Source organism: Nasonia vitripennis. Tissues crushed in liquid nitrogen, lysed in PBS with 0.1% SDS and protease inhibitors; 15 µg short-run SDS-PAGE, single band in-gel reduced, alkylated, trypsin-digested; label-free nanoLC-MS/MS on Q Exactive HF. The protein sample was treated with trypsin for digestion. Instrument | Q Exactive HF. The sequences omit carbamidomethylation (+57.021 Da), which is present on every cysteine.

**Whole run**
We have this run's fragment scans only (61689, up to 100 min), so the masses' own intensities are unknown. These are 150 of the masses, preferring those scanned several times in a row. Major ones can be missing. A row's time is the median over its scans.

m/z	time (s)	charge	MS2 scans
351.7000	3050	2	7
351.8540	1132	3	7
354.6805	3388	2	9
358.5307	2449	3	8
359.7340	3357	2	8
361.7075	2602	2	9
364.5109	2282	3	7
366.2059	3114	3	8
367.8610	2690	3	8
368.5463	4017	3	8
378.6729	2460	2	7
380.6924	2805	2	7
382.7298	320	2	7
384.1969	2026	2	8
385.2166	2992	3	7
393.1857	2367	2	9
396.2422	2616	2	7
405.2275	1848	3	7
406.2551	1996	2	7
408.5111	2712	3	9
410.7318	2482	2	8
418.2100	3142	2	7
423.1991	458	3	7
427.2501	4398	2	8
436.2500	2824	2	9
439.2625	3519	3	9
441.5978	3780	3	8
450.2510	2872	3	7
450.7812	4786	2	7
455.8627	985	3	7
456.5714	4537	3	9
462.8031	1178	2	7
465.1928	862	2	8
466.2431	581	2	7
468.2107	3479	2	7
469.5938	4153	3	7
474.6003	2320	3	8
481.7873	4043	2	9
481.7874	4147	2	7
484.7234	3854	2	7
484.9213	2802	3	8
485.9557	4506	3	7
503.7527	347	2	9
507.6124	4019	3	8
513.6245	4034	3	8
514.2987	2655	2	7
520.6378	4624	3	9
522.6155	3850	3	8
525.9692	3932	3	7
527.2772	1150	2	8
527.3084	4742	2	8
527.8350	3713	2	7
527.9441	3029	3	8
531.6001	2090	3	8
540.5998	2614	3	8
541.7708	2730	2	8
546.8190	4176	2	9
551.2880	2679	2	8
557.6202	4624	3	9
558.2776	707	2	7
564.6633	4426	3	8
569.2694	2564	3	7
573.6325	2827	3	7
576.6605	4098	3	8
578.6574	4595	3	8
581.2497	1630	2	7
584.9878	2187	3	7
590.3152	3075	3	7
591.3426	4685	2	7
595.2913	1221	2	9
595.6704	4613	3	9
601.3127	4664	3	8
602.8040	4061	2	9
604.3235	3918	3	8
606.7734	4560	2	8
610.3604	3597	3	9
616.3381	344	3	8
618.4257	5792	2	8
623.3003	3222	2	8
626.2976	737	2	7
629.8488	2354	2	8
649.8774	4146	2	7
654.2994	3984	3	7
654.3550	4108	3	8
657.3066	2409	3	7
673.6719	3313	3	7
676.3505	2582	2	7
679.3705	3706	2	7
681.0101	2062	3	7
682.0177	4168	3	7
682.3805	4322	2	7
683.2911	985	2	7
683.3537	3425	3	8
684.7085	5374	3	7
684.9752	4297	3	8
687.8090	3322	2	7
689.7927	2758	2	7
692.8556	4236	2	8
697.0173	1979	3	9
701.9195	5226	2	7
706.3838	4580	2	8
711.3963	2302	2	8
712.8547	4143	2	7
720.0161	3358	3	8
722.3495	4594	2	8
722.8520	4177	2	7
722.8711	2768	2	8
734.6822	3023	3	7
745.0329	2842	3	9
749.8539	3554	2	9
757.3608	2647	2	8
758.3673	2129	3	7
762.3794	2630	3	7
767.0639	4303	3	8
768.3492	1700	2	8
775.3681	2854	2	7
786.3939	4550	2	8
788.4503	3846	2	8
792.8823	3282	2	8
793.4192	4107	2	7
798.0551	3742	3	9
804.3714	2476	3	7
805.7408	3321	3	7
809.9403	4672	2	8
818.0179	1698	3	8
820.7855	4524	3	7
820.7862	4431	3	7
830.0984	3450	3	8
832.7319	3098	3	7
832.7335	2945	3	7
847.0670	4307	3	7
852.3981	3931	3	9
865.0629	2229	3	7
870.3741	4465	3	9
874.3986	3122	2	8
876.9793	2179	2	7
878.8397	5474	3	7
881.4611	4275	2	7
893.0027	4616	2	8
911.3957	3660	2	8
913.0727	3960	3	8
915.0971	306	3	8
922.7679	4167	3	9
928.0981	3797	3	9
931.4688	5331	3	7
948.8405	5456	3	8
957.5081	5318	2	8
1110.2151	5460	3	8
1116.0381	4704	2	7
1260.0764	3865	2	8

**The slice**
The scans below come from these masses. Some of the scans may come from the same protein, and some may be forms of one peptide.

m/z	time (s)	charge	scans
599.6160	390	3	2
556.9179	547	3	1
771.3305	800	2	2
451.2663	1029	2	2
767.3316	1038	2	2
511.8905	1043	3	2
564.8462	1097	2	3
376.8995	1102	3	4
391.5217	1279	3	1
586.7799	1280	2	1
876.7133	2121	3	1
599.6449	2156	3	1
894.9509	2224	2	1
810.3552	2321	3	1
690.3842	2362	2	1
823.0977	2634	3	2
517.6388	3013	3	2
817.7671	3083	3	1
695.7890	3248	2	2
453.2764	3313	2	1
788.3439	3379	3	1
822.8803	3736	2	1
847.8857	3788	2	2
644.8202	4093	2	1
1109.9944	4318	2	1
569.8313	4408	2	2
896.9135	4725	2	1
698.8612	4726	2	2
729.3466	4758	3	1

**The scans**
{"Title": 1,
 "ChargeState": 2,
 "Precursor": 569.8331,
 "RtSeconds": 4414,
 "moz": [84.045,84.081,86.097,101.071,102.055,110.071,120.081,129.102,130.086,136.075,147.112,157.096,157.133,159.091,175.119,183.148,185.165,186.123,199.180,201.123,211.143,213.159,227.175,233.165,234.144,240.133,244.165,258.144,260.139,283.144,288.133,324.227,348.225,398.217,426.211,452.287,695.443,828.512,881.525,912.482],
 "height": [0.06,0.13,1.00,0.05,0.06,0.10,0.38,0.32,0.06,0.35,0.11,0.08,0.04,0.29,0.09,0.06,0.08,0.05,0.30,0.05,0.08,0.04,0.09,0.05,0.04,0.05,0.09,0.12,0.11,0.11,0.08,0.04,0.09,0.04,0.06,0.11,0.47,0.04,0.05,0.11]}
Candidate: GVTWPLLQPK
Estimated confidence: probable, 95%
From: Carboxylic ester hydrolase (A0A7M7Q8N1)
Fragment ions: 147.11 = y1; 244.17 = y2; 695.44 = y6; 348.23 = y6++; 881.53 = y7; 157.10 = b2; 258.14 = b3; 130.09 = y1-NH3; 240.13 = b3-H2O; 426.21 = b4-H2O; 129.10 = a2; 183.15 = PL-CO internal; 199.18 = LL-CO internal; 201.12 = VT internal; 211.14 = PL internal; 227.18 = LL internal; 260.14 = TW-CO internal; 288.13 = TW internal; 324.23 = PLL internal; 452.29 = PLLQ internal; 84.05 = imm(Q-NH3); 84.08 = imm(K-NH3); 86.10 = imm(L/I); 101.07 = imm(Q); 159.09 = imm(W)

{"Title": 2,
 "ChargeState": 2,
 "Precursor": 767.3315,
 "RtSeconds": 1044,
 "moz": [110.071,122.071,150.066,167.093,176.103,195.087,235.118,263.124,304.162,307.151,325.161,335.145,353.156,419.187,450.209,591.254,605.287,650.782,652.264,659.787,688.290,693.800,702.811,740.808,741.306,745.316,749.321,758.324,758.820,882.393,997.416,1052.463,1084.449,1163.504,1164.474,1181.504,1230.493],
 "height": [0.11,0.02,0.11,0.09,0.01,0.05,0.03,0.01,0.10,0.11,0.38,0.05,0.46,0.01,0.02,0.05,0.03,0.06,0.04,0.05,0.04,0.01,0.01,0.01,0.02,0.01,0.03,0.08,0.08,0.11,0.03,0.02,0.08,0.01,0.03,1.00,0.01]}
Candidate: GTGHPSDNYSVDRE
Estimated confidence: secure, 99%
From: Chitin-binding type-2 domain-containing protein (100123586, A0A7M7G9E5)
Fragment ions: 304.16 = y2; 419.19 = y3; 605.29 = y5; 882.39 = y7; 997.42 = y8; 1084.45 = y9; 1181.50 = y10; 591.25 = y10++; 659.79 = y11++; 688.29 = y12++; 353.16 = b4; 450.21 = b5; 652.26 = b7; 1230.49 = b12; 693.80 = b13++; 1163.50 = y10-H2O; 1164.47 = y10-NH3; 650.78 = y11-H2O++; 335.15 = b4-H2O; 325.16 = a4; 758.32 = precursor-H2O++; 758.82 = precursor-NH3++; 167.09 = GH-CO internal; 195.09 = GH internal; 235.12 = HP internal; 110.07 = imm(H)

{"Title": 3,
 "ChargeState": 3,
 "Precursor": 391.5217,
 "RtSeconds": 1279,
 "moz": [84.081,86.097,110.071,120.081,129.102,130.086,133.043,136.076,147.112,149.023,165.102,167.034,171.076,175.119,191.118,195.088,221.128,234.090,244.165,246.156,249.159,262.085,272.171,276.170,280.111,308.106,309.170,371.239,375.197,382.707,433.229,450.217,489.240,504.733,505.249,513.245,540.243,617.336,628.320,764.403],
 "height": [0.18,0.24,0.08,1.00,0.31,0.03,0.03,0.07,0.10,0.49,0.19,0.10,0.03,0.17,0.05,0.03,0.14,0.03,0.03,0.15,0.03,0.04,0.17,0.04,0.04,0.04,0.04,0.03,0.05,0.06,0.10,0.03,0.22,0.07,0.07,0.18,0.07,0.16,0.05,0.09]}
Candidate: FCTFKNEAR
Estimated confidence: secure, 99%
From: Chitin-binding type-2 domain-containing protein (100123586, A0A7M7G9E5)
Fragment ions: 175.12 = y1; 246.16 = y2; 375.20 = y3; 489.24 = y4; 617.34 = y5; 309.17 = y5++; 764.40 = y6; 382.71 = y6++; 433.23 = y7++; 513.25 = y8++; 308.11 = b2; 504.73 = y8-NH3++; 280.11 = a2; 234.09 = CT-CO internal; 262.09 = CT internal; 276.17 = FK internal; 84.08 = imm(K-NH3); 120.08 = imm(F); 133.04 = imm(C(cam))

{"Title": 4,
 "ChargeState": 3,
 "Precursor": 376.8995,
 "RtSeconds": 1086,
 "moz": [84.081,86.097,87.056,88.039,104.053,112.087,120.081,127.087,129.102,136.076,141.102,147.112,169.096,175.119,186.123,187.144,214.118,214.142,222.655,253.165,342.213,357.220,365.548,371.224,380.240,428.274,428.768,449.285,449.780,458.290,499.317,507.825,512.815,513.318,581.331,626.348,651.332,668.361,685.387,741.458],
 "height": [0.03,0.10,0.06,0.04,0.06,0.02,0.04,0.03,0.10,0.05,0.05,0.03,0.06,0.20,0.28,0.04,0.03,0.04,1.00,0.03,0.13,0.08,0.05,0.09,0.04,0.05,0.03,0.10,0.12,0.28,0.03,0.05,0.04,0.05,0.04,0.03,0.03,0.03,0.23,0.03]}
Candidate: KIESLNRLR
Estimated confidence: uncertain, 50%
From: Uncharacterized protein (A0A7M7ISA6), if the peptide is right
Fragment ions: 175.12 = y1; 222.66 = y3++; 371.22 = b3; 685.39 = b6; 214.14 = y3-NH3++; 668.36 = b6-NH3; 84.08 = imm(K-NH3); 86.10 = imm(L/I); 87.06 = imm(N); 112.09 = imm(R-NH3)

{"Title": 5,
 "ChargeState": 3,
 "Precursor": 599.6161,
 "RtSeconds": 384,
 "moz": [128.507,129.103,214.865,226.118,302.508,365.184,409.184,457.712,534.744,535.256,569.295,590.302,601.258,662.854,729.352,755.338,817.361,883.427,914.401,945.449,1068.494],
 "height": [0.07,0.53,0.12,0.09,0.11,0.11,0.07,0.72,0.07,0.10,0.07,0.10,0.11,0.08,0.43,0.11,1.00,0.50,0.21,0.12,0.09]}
Candidate: KKNENDPGPPCNNANK
Estimated confidence: probable, 90%
From: Chitin-binding type-2 domain-containing protein (100123586, A0A7M7G9E5)
Fragment ions: 817.36 = y7; 409.18 = y7++; 914.40 = y8; 457.71 = y8++; 1068.49 = y10; 534.74 = y10++; 129.10 = b2++; 729.35 = b6; 365.18 = b6++; 883.43 = b8

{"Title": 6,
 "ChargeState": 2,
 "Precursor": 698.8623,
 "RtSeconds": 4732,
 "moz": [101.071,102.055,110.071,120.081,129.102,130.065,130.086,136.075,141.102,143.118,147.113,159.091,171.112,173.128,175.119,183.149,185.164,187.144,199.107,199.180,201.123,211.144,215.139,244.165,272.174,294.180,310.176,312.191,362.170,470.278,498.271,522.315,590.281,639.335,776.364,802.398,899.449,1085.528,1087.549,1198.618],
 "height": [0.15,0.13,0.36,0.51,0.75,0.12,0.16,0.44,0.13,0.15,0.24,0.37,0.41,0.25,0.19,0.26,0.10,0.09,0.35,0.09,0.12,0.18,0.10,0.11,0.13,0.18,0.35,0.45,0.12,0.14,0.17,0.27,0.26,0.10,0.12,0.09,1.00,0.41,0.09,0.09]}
Candidate: TPIWPYTLDYK
Estimated confidence: secure, 99%
From: Chitin-binding type-2 domain-containing protein (100123586, A0A7M7G9E5)
Fragment ions: 147.11 = y1; 310.18 = y2; 639.34 = y5; 802.40 = y6; 899.45 = y7; 1085.53 = y8; 1198.62 = y9; 199.11 = b2; 312.19 = b3; 498.27 = b4; 1087.55 = b9; 129.10 = y1-H2O; 130.09 = y1-NH3; 294.18 = b3-H2O; 171.11 = a2; 470.28 = a4; 183.15 = PI-CO internal; 187.14 = TL-CO internal; 211.14 = PI internal; 215.14 = TL internal; 362.17 = PYT internal; 590.28 = PYTLD internal; 136.08 = imm(Y); 159.09 = imm(W)

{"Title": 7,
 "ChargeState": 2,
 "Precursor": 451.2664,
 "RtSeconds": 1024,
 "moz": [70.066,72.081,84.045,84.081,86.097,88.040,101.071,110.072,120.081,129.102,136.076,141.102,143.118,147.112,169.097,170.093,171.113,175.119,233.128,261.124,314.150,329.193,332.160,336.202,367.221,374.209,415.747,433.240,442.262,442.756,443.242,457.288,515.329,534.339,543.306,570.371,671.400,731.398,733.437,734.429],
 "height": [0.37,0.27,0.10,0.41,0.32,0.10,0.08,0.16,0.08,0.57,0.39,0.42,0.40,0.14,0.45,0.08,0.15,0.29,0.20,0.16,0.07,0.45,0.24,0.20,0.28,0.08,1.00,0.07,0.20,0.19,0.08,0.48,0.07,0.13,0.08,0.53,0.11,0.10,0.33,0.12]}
Candidate: APYLKPGR
Estimated confidence: secure, 99%
From: Chitin-binding type-2 domain-containing protein (100123586, A0A7M7G9E5)
Fragment ions: 175.12 = y1; 329.19 = y3; 457.29 = y4; 570.37 = y5; 733.44 = y6; 367.22 = y6++; 415.75 = y7++; 169.10 = b2; 332.16 = b3; 314.15 = b3-H2O; 141.10 = a2; 442.26 = precursor-H2O++; 442.76 = precursor-NH3++; 233.13 = PY-CO internal; 261.12 = PY internal; 374.21 = PYL internal; 70.07 = imm(P); 84.08 = imm(K-NH3); 86.10 = imm(L/I); 136.08 = imm(Y)

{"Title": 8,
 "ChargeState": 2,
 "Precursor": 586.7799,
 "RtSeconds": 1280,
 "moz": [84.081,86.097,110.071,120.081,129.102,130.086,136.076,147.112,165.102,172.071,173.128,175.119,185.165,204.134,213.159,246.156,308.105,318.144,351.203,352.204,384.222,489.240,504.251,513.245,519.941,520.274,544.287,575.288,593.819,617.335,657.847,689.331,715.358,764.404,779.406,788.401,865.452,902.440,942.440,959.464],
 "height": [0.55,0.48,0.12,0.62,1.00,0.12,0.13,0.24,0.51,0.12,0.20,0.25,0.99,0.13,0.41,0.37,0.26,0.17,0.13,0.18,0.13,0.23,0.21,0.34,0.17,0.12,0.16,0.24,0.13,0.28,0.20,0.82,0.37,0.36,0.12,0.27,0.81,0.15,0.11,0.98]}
Same neutral mass as scan 3, at another charge and at about the same time. Shared peaks include scan 3's b2, y1, y2, y4, y5, y6 and y8++.
Candidate: FCTFKNEAR
Estimated confidence: secure, 99%
From: Chitin-binding type-2 domain-containing protein (100123586, A0A7M7G9E5)
Fragment ions: 175.12 = y1; 246.16 = y2; 489.24 = y4; 617.34 = y5; 764.40 = y6; 865.45 = y7; 513.25 = y8++; 308.11 = b2; 84.08 = imm(K-NH3); 120.08 = imm(F)
Apparently also in the isolation window: VLGNVNANNTR [z=2] - 213.16 = b2; 384.22 = b4; 504.25 = y4; 575.29 = y5; 689.33 = y6; 788.40 = y7; 902.44 = y8; 959.46 = y9

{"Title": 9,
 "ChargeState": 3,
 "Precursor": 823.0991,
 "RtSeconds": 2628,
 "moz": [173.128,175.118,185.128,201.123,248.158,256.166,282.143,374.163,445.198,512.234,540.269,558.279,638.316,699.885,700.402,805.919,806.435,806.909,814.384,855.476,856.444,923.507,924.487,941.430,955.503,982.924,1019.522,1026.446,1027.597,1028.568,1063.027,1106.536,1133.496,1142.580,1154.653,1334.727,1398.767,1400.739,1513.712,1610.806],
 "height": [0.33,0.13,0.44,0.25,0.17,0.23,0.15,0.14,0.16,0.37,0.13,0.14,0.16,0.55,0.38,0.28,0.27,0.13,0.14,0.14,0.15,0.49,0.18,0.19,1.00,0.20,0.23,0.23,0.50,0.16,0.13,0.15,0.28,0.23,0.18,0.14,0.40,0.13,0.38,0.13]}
Candidate: AIASSGAPTTPDPM[Oxidation]PTKQPELITK
Estimated confidence: probable, 90%
From: Carboxylic ester hydrolase (A0A7M7Q8N1)
Fragment ions: 248.16 = y2; 1154.65 = y10; 1398.77 = y12; 699.89 = y12++; 1610.81 = y14; 805.92 = y14++; 856.44 = y15++; 955.50 = y17++; 1019.52 = y19++; 1063.03 = y20++; 1106.54 = y21++; 185.13 = b2; 256.17 = b3; 558.28 = b7; 540.27 = b7-H2O; 512.23 = PTTPD internal

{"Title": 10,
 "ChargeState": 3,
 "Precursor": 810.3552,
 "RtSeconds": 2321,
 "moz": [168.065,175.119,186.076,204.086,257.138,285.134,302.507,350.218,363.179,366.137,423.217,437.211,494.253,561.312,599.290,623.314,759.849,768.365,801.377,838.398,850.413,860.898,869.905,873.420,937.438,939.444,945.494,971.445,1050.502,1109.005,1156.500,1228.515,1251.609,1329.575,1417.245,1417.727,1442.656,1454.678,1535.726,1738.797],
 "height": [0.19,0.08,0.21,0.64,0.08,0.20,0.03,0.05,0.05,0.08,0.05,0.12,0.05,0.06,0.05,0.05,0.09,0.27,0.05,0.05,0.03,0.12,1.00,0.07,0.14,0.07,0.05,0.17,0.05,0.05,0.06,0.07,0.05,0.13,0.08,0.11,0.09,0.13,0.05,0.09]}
Candidate: HFSN[Glycan:HexNAc2Hex3]ISSSDVVGMR picked at isotope +1
Estimated confidence: probable, 90%
From: Chitin-binding type-2 domain-containing protein (100123586, A0A7M7G9E5)
Fragment ions: 175.12 = y1; 363.18 = y3; 561.31 = y5; 850.41 = y8; 937.44 = y9; 1251.61 = y12; 285.13 = b2; 599.29 = b5; 257.14 = a2; 168.07 = HexNAc-2H2O oxonium; 186.08 = HexNAc-H2O oxonium; 204.09 = HexNAc oxonium; 366.14 = HexHexNAc oxonium; 768.37 = Y0++; 869.91 = Y1++; 971.45 = Y2++; 1535.73 = Y0; 1738.80 = Y1

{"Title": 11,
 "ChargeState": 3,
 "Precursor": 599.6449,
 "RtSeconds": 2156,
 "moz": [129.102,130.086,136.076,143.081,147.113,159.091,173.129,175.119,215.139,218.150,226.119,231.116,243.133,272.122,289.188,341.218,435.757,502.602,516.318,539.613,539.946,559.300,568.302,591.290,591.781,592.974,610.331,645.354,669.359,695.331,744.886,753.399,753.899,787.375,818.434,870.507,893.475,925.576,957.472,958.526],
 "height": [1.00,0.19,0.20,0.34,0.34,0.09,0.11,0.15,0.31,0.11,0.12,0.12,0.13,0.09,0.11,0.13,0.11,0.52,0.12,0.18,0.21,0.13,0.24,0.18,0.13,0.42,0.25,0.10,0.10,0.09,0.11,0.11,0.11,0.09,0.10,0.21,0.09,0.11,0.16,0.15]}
Candidate: no confident match

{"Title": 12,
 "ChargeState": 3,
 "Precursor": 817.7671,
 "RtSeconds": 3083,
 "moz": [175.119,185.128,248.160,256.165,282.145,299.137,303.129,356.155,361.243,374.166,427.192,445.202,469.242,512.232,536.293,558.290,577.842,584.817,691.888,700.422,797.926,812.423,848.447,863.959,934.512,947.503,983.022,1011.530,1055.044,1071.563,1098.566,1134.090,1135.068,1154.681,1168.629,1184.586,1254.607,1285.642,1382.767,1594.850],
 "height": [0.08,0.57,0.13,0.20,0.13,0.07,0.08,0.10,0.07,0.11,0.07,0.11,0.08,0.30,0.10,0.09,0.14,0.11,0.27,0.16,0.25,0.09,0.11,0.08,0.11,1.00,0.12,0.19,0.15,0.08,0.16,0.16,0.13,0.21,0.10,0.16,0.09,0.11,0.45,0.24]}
Relative to scan 9, the neutral mass is about 16.00 Da lighter. Recurring here: that scan's b2, b3, b7 and y2. Moved by the same mass, divided by the ion's charge: scan 9's y12 to 1382.77, y12++ to 691.89, y14++ to 797.93, y15++ to 848.45, y17++ to 947.50.
Candidate: AIASSGAPTTPDPMPTKQPELITK
Estimated confidence: secure, 99%
From: Carboxylic ester hydrolase (A0A7M7Q8N1)
Fragment ions: 248.16 = y2; 361.24 = y3; 700.42 = y6; 1154.68 = y10; 577.84 = y10++; 1382.77 = y12; 691.89 = y12++; 1594.85 = y14; 797.93 = y14++; 848.45 = y15++; 947.50 = y17++; 983.02 = y18++; 1011.53 = y19++; 1055.04 = y20++; 1098.57 = y21++; 1134.09 = y22++; 185.13 = b2; 256.17 = b3; 558.29 = b7; 469.24 = b6-H2O; 303.13 = ASSG internal; 512.23 = PTTPD internal

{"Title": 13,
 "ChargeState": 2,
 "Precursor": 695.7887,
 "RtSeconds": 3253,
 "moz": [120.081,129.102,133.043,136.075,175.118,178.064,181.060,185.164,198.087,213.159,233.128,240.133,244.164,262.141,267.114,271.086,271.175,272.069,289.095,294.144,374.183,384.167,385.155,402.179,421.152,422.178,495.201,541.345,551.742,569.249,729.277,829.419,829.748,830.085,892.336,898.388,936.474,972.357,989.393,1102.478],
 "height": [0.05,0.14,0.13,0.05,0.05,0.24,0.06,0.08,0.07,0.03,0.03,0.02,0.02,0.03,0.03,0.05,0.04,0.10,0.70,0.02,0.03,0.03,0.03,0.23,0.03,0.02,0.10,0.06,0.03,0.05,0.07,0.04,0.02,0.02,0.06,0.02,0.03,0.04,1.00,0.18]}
Candidate: CQLPYCFCSR
Estimated confidence: secure, 99%
From: Chitin-binding type-2 domain-containing protein (100123586, A0A7M7G9E5)
Fragment ions: 175.12 = y1; 422.18 = y3; 569.25 = y4; 729.28 = y5; 892.34 = y6; 989.39 = y7; 495.20 = y7++; 1102.48 = y8; 551.74 = y8++; 289.10 = b2; 402.18 = b3; 271.09 = b2-H2O; 272.07 = b2-NH3; 384.17 = b3-H2O; 385.16 = b3-NH3; 133.04 = a1; 374.18 = a3; 421.15 = PYC internal; 120.08 = imm(F); 136.08 = imm(Y)

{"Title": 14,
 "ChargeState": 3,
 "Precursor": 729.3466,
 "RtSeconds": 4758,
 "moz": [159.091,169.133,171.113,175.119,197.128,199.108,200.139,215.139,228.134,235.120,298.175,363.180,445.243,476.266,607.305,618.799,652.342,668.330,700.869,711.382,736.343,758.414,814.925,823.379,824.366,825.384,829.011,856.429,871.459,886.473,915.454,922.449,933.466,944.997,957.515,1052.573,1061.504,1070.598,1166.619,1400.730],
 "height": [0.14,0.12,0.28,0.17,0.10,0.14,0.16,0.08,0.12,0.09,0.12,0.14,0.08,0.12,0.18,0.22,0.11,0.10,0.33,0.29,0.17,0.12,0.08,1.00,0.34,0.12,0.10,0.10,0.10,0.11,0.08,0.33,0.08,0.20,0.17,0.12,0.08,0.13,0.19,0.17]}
Candidate: GLEDKKYDEWVSEMIGMR
Estimated confidence: probable, 90%
From: Chitin-binding type-2 domain-containing protein (100123586, A0A7M7G9E5)
Fragment ions: 175.12 = y1; 363.18 = y3; 476.27 = y4; 607.31 = y5; 736.34 = y6; 823.38 = y7; 922.45 = y8; 171.11 = b2; 159.09 = imm(W)
Apparently also in the isolation window: TPVFIVEPHNEVLPYIYR [z=3] - 199.11 = b2; 298.18 = b3; 445.24 = b4; 711.38 = y5; 1052.57 = y8; 1166.62 = y9; 1400.73 = y11

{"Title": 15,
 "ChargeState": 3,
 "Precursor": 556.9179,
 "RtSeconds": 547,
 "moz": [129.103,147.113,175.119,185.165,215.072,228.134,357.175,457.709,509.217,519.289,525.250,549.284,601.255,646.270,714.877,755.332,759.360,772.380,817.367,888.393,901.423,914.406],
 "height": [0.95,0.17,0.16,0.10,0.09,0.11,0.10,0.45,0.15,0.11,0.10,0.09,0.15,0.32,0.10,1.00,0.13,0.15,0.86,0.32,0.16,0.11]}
Relative to scan 5, the neutral mass is about 128.09 Da lighter. Recurring here: scan 5's y7, y8 and y8++. Moved by the same mass: that scan's b6 to 601.26 (b5 here), b8 to 755.33 (b7 here).
Candidate: KNENDPGPPCNNANK
Estimated confidence: probable, 90%
From: Chitin-binding type-2 domain-containing protein (100123586, A0A7M7G9E5)
Fragment ions: 147.11 = y1; 817.37 = y7; 914.41 = y8; 457.71 = y8++; 601.26 = b5; 755.33 = b7; 129.10 = y1-H2O; 509.22 = PGPPC internal

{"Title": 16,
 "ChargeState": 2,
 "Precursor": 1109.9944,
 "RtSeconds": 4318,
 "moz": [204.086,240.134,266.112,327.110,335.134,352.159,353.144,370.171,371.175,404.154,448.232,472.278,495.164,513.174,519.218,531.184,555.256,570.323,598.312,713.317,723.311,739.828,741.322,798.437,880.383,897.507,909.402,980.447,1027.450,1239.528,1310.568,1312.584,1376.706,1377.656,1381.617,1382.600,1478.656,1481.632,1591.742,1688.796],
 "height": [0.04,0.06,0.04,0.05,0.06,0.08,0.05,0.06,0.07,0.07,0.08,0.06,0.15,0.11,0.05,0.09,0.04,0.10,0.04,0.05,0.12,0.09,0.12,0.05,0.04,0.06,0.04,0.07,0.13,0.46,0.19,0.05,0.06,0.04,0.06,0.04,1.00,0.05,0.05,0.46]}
Candidate: EGPSCPLPAAPDFTSEDCLR
Estimated confidence: probable, 90%
From: Carboxylic ester hydrolase (A0A7M7Q8N1)
Fragment ions: 448.23 = y3; 880.38 = y7; 1027.45 = y8; 1239.53 = y10; 1310.57 = y11; 1381.62 = y12; 1478.66 = y13; 739.83 = y13++; 1591.74 = y14; 1688.80 = y15; 531.18 = b5; 741.32 = b7; 909.40 = b9; 980.45 = b10; 266.11 = b3-H2O; 353.14 = b4-H2O; 513.17 = b5-H2O; 723.31 = b7-H2O; 240.13 = PAA internal; 371.18 = CPL internal; 555.26 = PSCPL internal

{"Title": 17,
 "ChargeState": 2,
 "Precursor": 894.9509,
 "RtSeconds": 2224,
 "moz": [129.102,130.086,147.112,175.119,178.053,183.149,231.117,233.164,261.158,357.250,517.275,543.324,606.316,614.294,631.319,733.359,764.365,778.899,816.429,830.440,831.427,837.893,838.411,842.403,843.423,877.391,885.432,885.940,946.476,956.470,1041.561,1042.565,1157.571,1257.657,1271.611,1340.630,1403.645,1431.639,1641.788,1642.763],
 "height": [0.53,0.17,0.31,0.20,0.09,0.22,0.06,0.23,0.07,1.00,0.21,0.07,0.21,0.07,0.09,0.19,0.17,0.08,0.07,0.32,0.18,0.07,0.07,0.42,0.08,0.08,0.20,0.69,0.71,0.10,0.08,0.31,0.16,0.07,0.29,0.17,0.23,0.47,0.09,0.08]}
Candidate: IFNSDRVNPNNCPLK picked at isotope +1
Estimated confidence: secure, 99%
From: Chitin-binding type-2 domain-containing protein (100123586, A0A7M7G9E5)
Fragment ions: 147.11 = y1; 357.25 = y3; 517.28 = y4; 631.32 = y5; 842.40 = y7; 956.47 = y8; 606.32 = y10++; 764.37 = y13++; 837.89 = y14++; 261.16 = b2; 733.36 = b6; 946.48 = b8; 1157.57 = b10; 1271.61 = b11; 1431.64 = b12; 1641.79 = b14; 129.10 = y1-H2O; 130.09 = y1-NH3; 614.29 = y5-NH3; 233.16 = a2; 1403.65 = a12; 885.43 = precursor-H2O++; 885.94 = precursor-NH3++

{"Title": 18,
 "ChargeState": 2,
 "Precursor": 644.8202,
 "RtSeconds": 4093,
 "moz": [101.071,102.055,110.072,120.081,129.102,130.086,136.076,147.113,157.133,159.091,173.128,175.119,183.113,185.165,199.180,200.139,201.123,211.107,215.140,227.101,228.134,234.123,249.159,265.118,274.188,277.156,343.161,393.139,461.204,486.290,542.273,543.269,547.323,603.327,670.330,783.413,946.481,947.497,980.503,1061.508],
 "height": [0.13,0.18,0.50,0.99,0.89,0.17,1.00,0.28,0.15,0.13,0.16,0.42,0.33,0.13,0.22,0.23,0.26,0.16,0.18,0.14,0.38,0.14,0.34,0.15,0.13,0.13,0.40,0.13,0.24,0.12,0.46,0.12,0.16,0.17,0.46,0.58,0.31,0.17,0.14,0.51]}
Candidate: LNDYLQGFYR
Estimated confidence: secure, 99%
From: Aminopeptidase (A0A7M7QKC8)
Fragment ions: 175.12 = y1; 542.27 = y4; 670.33 = y5; 783.41 = y6; 946.48 = y7; 1061.51 = y8; 228.13 = b2; 343.16 = b3; 211.11 = b2-NH3; 200.14 = a2; 249.16 = YL-CO internal; 277.16 = YL internal; 393.14 = NDY internal; 101.07 = imm(Q); 120.08 = imm(F); 136.08 = imm(Y)

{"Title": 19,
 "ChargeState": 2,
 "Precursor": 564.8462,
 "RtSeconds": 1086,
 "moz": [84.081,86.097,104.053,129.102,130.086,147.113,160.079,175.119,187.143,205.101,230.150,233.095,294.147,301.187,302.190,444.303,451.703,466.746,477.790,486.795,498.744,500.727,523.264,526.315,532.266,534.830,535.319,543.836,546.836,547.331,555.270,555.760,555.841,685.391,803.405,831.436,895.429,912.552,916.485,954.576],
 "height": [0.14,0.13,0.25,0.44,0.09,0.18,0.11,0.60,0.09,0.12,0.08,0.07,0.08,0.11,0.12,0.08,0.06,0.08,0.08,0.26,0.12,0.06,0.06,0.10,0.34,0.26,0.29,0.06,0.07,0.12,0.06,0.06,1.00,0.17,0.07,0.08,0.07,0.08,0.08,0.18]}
Candidate: KIESLNRLR
Estimated confidence: favoured, 65%
From: Uncharacterized protein (A0A7M7ISA6), if the peptide is right
Fragment ions: 175.12 = y1; 444.30 = y3; 685.39 = b6; 954.58 = b8; 477.79 = b8++; 555.84 = precursor-H2O++; 84.08 = imm(K-NH3); 86.10 = imm(L/I)

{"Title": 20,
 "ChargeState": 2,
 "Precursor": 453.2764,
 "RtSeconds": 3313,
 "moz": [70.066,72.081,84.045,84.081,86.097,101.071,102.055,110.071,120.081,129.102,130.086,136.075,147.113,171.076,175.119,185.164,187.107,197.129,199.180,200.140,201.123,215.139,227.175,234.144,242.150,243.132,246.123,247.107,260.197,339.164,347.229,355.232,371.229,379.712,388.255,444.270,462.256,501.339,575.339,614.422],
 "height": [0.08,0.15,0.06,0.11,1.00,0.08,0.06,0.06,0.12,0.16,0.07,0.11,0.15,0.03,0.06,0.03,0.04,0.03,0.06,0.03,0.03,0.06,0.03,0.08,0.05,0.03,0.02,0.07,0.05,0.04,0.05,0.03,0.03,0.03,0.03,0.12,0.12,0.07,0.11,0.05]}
Candidate: QYLLQLK
Estimated confidence: secure, 99%
From: Aminopeptidase (A0A7M7QKC8)
Fragment ions: 147.11 = y1; 260.20 = y2; 388.26 = y3; 501.34 = y4; 614.42 = y5; 129.10 = y1-H2O; 130.09 = y1-NH3; 371.23 = y3-NH3; 101.07 = a1; 444.27 = precursor-H2O++; 199.18 = LL-CO internal; 227.18 = LL internal; 242.15 = LQ internal; 355.23 = LLQ internal; 84.05 = imm(Q-NH3); 84.08 = imm(K-NH3); 86.10 = imm(L/I); 136.08 = imm(Y)

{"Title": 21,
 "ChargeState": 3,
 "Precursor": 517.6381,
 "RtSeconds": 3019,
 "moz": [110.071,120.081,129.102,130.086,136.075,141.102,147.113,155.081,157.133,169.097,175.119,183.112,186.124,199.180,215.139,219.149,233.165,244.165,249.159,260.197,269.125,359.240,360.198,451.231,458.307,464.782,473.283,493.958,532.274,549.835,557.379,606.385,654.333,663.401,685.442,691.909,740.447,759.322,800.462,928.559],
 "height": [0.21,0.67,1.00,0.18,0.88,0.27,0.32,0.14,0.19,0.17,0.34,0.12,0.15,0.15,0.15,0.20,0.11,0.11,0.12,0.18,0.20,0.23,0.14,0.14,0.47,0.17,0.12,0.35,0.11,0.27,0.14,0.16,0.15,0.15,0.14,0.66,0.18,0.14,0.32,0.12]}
Candidate: APGNLGLKDQVVALR
Estimated confidence: secure, 99%
From: Carboxylic ester hydrolase (A0A7M7Q8N1)
Fragment ions: 175.12 = y1; 359.24 = y3; 458.31 = y4; 557.38 = y5; 685.44 = y6; 800.46 = y7; 928.56 = y8; 464.78 = y8++; 549.84 = y10++; 663.40 = y12++; 691.91 = y13++; 493.96 = y14+++; 169.10 = b2; 141.10 = a2; 269.13 = PGN internal

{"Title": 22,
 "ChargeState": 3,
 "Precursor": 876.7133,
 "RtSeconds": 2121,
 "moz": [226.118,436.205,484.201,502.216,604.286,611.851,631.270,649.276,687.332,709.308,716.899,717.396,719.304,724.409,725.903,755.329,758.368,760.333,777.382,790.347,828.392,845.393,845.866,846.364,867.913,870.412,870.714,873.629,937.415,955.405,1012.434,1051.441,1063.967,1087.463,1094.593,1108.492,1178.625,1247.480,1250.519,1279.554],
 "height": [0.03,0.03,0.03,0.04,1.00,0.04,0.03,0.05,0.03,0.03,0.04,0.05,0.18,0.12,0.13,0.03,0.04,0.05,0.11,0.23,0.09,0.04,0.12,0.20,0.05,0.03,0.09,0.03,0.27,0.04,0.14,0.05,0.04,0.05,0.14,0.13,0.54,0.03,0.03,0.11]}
Candidate: KDEEFKCPEGQGNGNFADPATCR picked at isotope +1
Estimated confidence: probable, 90%
Other contenders: KDEEFKCPEGQGN[Deamidated]GNFADPATCR [outside chance, 5%]
From: Chitin-binding type-2 domain-containing protein (100123586, A0A7M7G9E5)
Fragment ions for the leading candidate: 436.21 = y3; 604.29 = y5; 790.35 = y7; 1108.49 = y10; 1279.55 = y12; 502.22 = b4; 777.38 = b6; 937.42 = b7; 760.33 = b13++; 845.87 = b15++; 1012.43 = b18++; 226.12 = b2-H2O; 484.20 = b4-H2O; 631.27 = b5-H2O; 1087.46 = b20-H2O++; 870.71 = precursor-NH3+++; 846.36 = b15++ isotope

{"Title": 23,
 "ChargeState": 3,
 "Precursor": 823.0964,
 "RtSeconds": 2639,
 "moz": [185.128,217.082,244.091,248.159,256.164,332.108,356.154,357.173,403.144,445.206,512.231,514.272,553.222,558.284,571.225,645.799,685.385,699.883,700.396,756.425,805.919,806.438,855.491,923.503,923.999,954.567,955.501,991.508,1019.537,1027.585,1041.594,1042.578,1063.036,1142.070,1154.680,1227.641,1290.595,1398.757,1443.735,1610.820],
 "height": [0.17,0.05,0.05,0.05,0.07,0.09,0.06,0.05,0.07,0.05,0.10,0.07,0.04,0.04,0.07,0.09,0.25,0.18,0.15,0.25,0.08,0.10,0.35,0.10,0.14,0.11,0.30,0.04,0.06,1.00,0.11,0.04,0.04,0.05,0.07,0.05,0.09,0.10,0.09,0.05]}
The same precursor as scan 9 and at about the same time. Recurring here: that scan's y2, y12, y12++, y14, y14++, y17++, y19++ and y20++.
Candidate: AIASSGAPTTPDPM[Oxidation]PTKQPELITK
Estimated confidence: probable, 90%
From: Carboxylic ester hydrolase (A0A7M7Q8N1)
Fragment ions: 248.16 = y2; 1154.68 = y10; 1398.76 = y12; 699.88 = y12++; 1610.82 = y14; 805.92 = y14++; 955.50 = y17++; 1019.54 = y19++; 1063.04 = y20++; 1142.07 = y22++; 185.13 = b2; 256.16 = b3; 558.28 = b7; 512.23 = PTTPD internal

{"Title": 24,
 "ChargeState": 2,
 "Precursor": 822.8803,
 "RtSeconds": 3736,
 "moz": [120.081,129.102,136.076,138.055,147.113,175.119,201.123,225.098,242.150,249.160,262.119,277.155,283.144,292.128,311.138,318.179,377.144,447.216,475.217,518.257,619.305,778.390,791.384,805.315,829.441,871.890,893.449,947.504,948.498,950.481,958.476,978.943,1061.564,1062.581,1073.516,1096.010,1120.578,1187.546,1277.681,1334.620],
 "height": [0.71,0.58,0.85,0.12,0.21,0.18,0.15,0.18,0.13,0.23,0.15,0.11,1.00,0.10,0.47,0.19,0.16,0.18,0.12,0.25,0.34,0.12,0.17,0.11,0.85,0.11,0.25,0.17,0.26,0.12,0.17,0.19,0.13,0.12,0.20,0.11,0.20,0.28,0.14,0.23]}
Candidate: FYFNDEPITAENGK
Estimated confidence: secure, 99%
From: Carboxylic ester hydrolase (A0A7M7Q8N1)
Fragment ions: 147.11 = y1; 318.18 = y3; 447.22 = y4; 518.26 = y5; 619.31 = y6; 829.44 = y8; 958.48 = y9; 1073.52 = y10; 1187.55 = y11; 1334.62 = y12; 311.14 = b2; 129.10 = y1-H2O; 283.14 = a2; 262.12 = FN internal; 377.14 = FND internal; 120.08 = imm(F); 136.08 = imm(Y)

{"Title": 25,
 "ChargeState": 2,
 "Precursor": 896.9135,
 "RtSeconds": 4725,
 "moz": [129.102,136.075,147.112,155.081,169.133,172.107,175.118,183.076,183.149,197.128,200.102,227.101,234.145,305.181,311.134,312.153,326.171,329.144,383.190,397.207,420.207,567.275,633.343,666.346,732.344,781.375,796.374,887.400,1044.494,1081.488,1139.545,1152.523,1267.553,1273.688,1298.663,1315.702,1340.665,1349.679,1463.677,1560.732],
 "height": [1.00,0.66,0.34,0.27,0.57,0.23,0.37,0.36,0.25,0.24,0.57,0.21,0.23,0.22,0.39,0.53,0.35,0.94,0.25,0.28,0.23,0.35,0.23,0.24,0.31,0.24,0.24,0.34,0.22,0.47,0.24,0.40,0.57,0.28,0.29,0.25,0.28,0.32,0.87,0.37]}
Candidate: QAEPVDAWNDVFDASK picked at isotope +1
Estimated confidence: secure, 99%
From: Carboxylic ester hydrolase (A0A7M7Q8N1)
Fragment ions: 147.11 = y1; 234.15 = y2; 305.18 = y3; 420.21 = y4; 567.28 = y5; 666.35 = y6; 781.38 = y7; 1081.49 = y9; 1152.52 = y10; 1267.55 = y11; 1463.68 = y13; 732.34 = y13++; 200.10 = b2; 329.14 = b3; 129.10 = y1-H2O; 183.08 = b2-NH3; 311.13 = b3-H2O; 172.11 = a2; 887.40 = precursor-H2O++; 169.13 = PV-CO internal; 197.13 = PV internal; 227.10 = EP internal; 312.15 = PVD internal; 326.17 = EPV internal; 383.19 = PVDA internal; 397.21 = AEPV internal

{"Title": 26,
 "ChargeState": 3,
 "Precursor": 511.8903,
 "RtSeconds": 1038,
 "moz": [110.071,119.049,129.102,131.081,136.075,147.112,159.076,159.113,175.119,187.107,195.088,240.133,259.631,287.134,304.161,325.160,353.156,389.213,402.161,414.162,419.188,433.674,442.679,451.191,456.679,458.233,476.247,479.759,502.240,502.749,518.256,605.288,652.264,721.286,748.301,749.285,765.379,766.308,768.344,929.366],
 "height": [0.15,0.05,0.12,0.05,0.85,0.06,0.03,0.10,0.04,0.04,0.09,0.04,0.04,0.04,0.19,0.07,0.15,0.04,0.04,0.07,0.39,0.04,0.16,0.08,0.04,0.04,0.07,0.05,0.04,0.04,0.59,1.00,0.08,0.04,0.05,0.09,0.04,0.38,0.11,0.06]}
Same neutral mass as scan 2, at another charge and at about the same time. Recurring here: scan 2's b4, b7, y2, y3 and y5.
Candidate: GTGHPSDNYSVDRE
Estimated confidence: secure, 99%
From: Chitin-binding type-2 domain-containing protein (100123586, A0A7M7G9E5)
Fragment ions: 304.16 = y2; 419.19 = y3; 518.26 = y4; 259.63 = y4++; 605.29 = y5; 768.34 = y6; 159.08 = b2; 353.16 = b4; 652.26 = b7; 766.31 = b8; 929.37 = b9; 287.13 = y2-NH3; 402.16 = y3-NH3; 748.30 = b8-H2O; 749.29 = b8-NH3; 456.68 = b9-NH3++; 131.08 = a2; 325.16 = a4; 159.11 = SV-CO internal; 187.11 = SV internal; 195.09 = GH internal; 414.16 = PSDN internal; 458.23 = SVDR internal; 110.07 = imm(H); 136.08 = imm(Y)

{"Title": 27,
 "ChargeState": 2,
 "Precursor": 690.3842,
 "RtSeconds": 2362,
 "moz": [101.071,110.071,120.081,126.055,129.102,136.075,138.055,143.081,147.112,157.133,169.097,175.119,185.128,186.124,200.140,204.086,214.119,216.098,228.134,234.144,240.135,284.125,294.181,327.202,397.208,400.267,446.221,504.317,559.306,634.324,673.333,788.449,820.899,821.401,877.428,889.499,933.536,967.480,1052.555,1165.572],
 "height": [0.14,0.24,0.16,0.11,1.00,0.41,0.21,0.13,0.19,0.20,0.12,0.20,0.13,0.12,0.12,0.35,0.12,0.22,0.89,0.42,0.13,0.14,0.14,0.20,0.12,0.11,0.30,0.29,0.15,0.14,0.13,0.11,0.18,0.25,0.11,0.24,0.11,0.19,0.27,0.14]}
Candidate: LNVYTTKLPDSK picked at isotope +1
Estimated confidence: secure, 99%
From: Carboxylic ester hydrolase (A0A7M7Q8N1)
Fragment ions: 147.11 = y1; 234.14 = y2; 446.22 = y4; 559.31 = y5; 788.45 = y7; 889.50 = y8; 1052.56 = y9; 228.13 = b2; 327.20 = b3; 933.54 = b8; 129.10 = y1-H2O; 200.14 = a2; 136.08 = imm(Y)

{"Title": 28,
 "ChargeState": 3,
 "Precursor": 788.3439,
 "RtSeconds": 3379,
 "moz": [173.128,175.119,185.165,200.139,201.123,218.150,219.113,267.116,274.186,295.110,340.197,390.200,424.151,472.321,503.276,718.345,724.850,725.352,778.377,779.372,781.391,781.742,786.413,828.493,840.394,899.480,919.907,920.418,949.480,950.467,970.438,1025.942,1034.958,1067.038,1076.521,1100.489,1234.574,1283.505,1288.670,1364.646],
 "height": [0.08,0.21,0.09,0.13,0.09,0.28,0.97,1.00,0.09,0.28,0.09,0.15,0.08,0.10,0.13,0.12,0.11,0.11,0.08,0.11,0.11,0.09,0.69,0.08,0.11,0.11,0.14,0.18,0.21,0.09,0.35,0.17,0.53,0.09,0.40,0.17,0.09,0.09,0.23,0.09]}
Candidate: YMETCTECPNKYPWLGDAK
Estimated confidence: secure, 99%
From: Chitin-binding type-2 domain-containing protein (100123586, A0A7M7G9E5)
Fragment ions: 218.15 = y2; 390.20 = y4; 503.28 = y5; 786.41 = y7; 949.48 = y8; 1288.67 = y11; 724.85 = y12++; 919.91 = y15++; 970.44 = y16++; 1034.96 = y17++; 1100.49 = y18++; 295.11 = b2; 424.15 = b3; 200.14 = y2-H2O; 201.12 = y2-NH3; 1025.94 = y17-H2O++; 267.12 = a2; 340.20 = PNK internal; 725.35 = y12++ isotope

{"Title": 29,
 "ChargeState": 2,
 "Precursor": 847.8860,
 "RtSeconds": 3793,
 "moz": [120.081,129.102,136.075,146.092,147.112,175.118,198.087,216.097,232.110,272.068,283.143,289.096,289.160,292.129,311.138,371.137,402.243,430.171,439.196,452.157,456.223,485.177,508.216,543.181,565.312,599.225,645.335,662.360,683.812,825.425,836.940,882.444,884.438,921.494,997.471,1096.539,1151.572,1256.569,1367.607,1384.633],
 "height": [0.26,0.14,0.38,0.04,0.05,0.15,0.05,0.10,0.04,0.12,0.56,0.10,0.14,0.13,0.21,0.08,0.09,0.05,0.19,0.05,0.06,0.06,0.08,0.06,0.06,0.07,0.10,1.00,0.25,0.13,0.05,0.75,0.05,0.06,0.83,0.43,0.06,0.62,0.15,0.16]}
Candidate: FYQCVDGYPYLNR
Estimated confidence: secure, 99%
From: Chitin-binding type-2 domain-containing protein (100123586, A0A7M7G9E5)
Fragment ions: 175.12 = y1; 289.16 = y2; 402.24 = y3; 565.31 = y4; 662.36 = y5; 825.43 = y6; 882.44 = y7; 997.47 = y8; 1096.54 = y9; 1256.57 = y10; 1384.63 = y11; 311.14 = b2; 439.20 = b3; 599.23 = b4; 645.34 = y5-NH3; 1367.61 = y11-NH3; 683.81 = y11-H2O++; 283.14 = a2; 289.10 = QC internal; 292.13 = YQ internal; 452.16 = YQC internal; 120.08 = imm(F); 136.08 = imm(Y)

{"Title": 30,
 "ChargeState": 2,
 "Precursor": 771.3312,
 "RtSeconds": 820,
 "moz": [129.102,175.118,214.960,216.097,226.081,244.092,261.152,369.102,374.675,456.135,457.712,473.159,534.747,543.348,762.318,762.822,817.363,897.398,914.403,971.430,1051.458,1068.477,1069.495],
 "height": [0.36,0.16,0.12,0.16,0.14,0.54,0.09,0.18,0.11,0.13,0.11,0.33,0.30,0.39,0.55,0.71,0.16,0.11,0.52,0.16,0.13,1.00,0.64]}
Candidate: NENDPGPPCNNANK picked at isotope +1
Estimated confidence: probable, 90%
From: Chitin-binding type-2 domain-containing protein (100123586, A0A7M7G9E5)
Fragment ions: 261.15 = y2; 817.36 = y7; 914.40 = y8; 457.71 = y8++; 971.43 = y9; 1068.48 = y10; 534.75 = y10++; 244.09 = b2; 473.16 = b4; 129.10 = y1-H2O; 897.40 = y8-NH3; 1051.46 = y10-NH3; 226.08 = b2-H2O; 456.14 = b4-NH3; 216.10 = a2; 762.32 = precursor-NH3++; 762.82 = precursor-NH3++ isotope

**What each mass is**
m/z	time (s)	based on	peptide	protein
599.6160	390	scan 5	KKNENDPGPPCNNANK	Chitin-binding type-2 domain-containing protein (A0A7M7G9E5)
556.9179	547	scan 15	KNENDPGPPCNNANK	Chitin-binding type-2 domain-containing protein (A0A7M7G9E5)
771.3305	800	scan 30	NENDPGPPCNNANK picked at isotope +1	Chitin-binding type-2 domain-containing protein (A0A7M7G9E5)
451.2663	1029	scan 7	APYLKPGR	Chitin-binding type-2 domain-containing protein (A0A7M7G9E5)
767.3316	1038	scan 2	GTGHPSDNYSVDRE	Chitin-binding type-2 domain-containing protein (A0A7M7G9E5)
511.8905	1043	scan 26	GTGHPSDNYSVDRE	Chitin-binding type-2 domain-containing protein (A0A7M7G9E5)
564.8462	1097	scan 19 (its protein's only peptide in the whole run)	KIESLNRLR (uncertain)	Uncharacterized protein (A0A7M7ISA6), if the peptide is right (rests on one peptide)
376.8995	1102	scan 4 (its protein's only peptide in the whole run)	KIESLNRLR (uncertain)	Uncharacterized protein (A0A7M7ISA6), if the peptide is right (rests on one peptide)
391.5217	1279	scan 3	FCTFKNEAR	Chitin-binding type-2 domain-containing protein (A0A7M7G9E5)
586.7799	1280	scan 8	FCTFKNEAR	Chitin-binding type-2 domain-containing protein (A0A7M7G9E5)
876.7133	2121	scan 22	KDEEFKCPEGQGNGNFADPATCR picked at isotope +1	Chitin-binding type-2 domain-containing protein (A0A7M7G9E5)
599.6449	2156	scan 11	not assigned	-
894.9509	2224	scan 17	IFNSDRVNPNNCPLK picked at isotope +1	Chitin-binding type-2 domain-containing protein (A0A7M7G9E5)
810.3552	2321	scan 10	HFSN[Glycan:HexNAc2Hex3]ISSSDVVGMR picked at isotope +1	Chitin-binding type-2 domain-containing protein (A0A7M7G9E5)
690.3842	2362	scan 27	LNVYTTKLPDSK picked at isotope +1	Carboxylic ester hydrolase (A0A7M7Q8N1)
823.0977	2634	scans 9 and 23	AIASSGAPTTPDPM[Oxidation]PTKQPELITK	Carboxylic ester hydrolase (A0A7M7Q8N1)
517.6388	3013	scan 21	APGNLGLKDQVVALR	Carboxylic ester hydrolase (A0A7M7Q8N1)
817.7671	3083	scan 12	AIASSGAPTTPDPMPTKQPELITK	Carboxylic ester hydrolase (A0A7M7Q8N1)
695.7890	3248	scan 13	CQLPYCFCSR	Chitin-binding type-2 domain-containing protein (A0A7M7G9E5)
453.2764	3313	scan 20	QYLLQLK	Aminopeptidase (A0A7M7QKC8)
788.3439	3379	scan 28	YMETCTECPNKYPWLGDAK	Chitin-binding type-2 domain-containing protein (A0A7M7G9E5)
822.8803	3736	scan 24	FYFNDEPITAENGK	Carboxylic ester hydrolase (A0A7M7Q8N1)
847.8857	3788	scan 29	FYQCVDGYPYLNR	Chitin-binding type-2 domain-containing protein (A0A7M7G9E5)
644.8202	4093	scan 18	LNDYLQGFYR	Aminopeptidase (A0A7M7QKC8)
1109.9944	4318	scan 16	EGPSCPLPAAPDFTSEDCLR	Carboxylic ester hydrolase (A0A7M7Q8N1)
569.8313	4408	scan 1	GVTWPLLQPK	Carboxylic ester hydrolase (A0A7M7Q8N1)
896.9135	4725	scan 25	QAEPVDAWNDVFDASK picked at isotope +1	Carboxylic ester hydrolase (A0A7M7Q8N1)
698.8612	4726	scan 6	TPIWPYTLDYK	Chitin-binding type-2 domain-containing protein (A0A7M7G9E5)
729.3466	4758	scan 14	GLEDKKYDEWVSEMIGMR	Chitin-binding type-2 domain-containing protein (A0A7M7G9E5)

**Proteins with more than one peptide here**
- Scans 1, 9, 12, 16, 21, 23, 24, 25 and 27: 7 peptides of Carboxylic ester hydrolase (A0A7M7Q8N1). These scans cover residues 67-114, 172-186, 230-253, 393-406 and 516-525 of its 565 residues.
- Scans 2, 3, 5, 6, 7, 8, 10, 13, 14, 15, 17, 22, 26, 28, 29 and 30: 14 peptides of Chitin-binding type-2 domain-containing protein (100123586, A0A7M7G9E5). These scans cover residues 35-57, 59-71, 84-92, 119-128, 165-179, 214-231, 236-257, 282-292, 425-440 and 457-489 of its 489 residues.
- Scans 18 and 20: 2 peptides of Aminopeptidase (A0A7M7QKC8). These scans cover residues 208-214 and 219-228 of its 999 residues.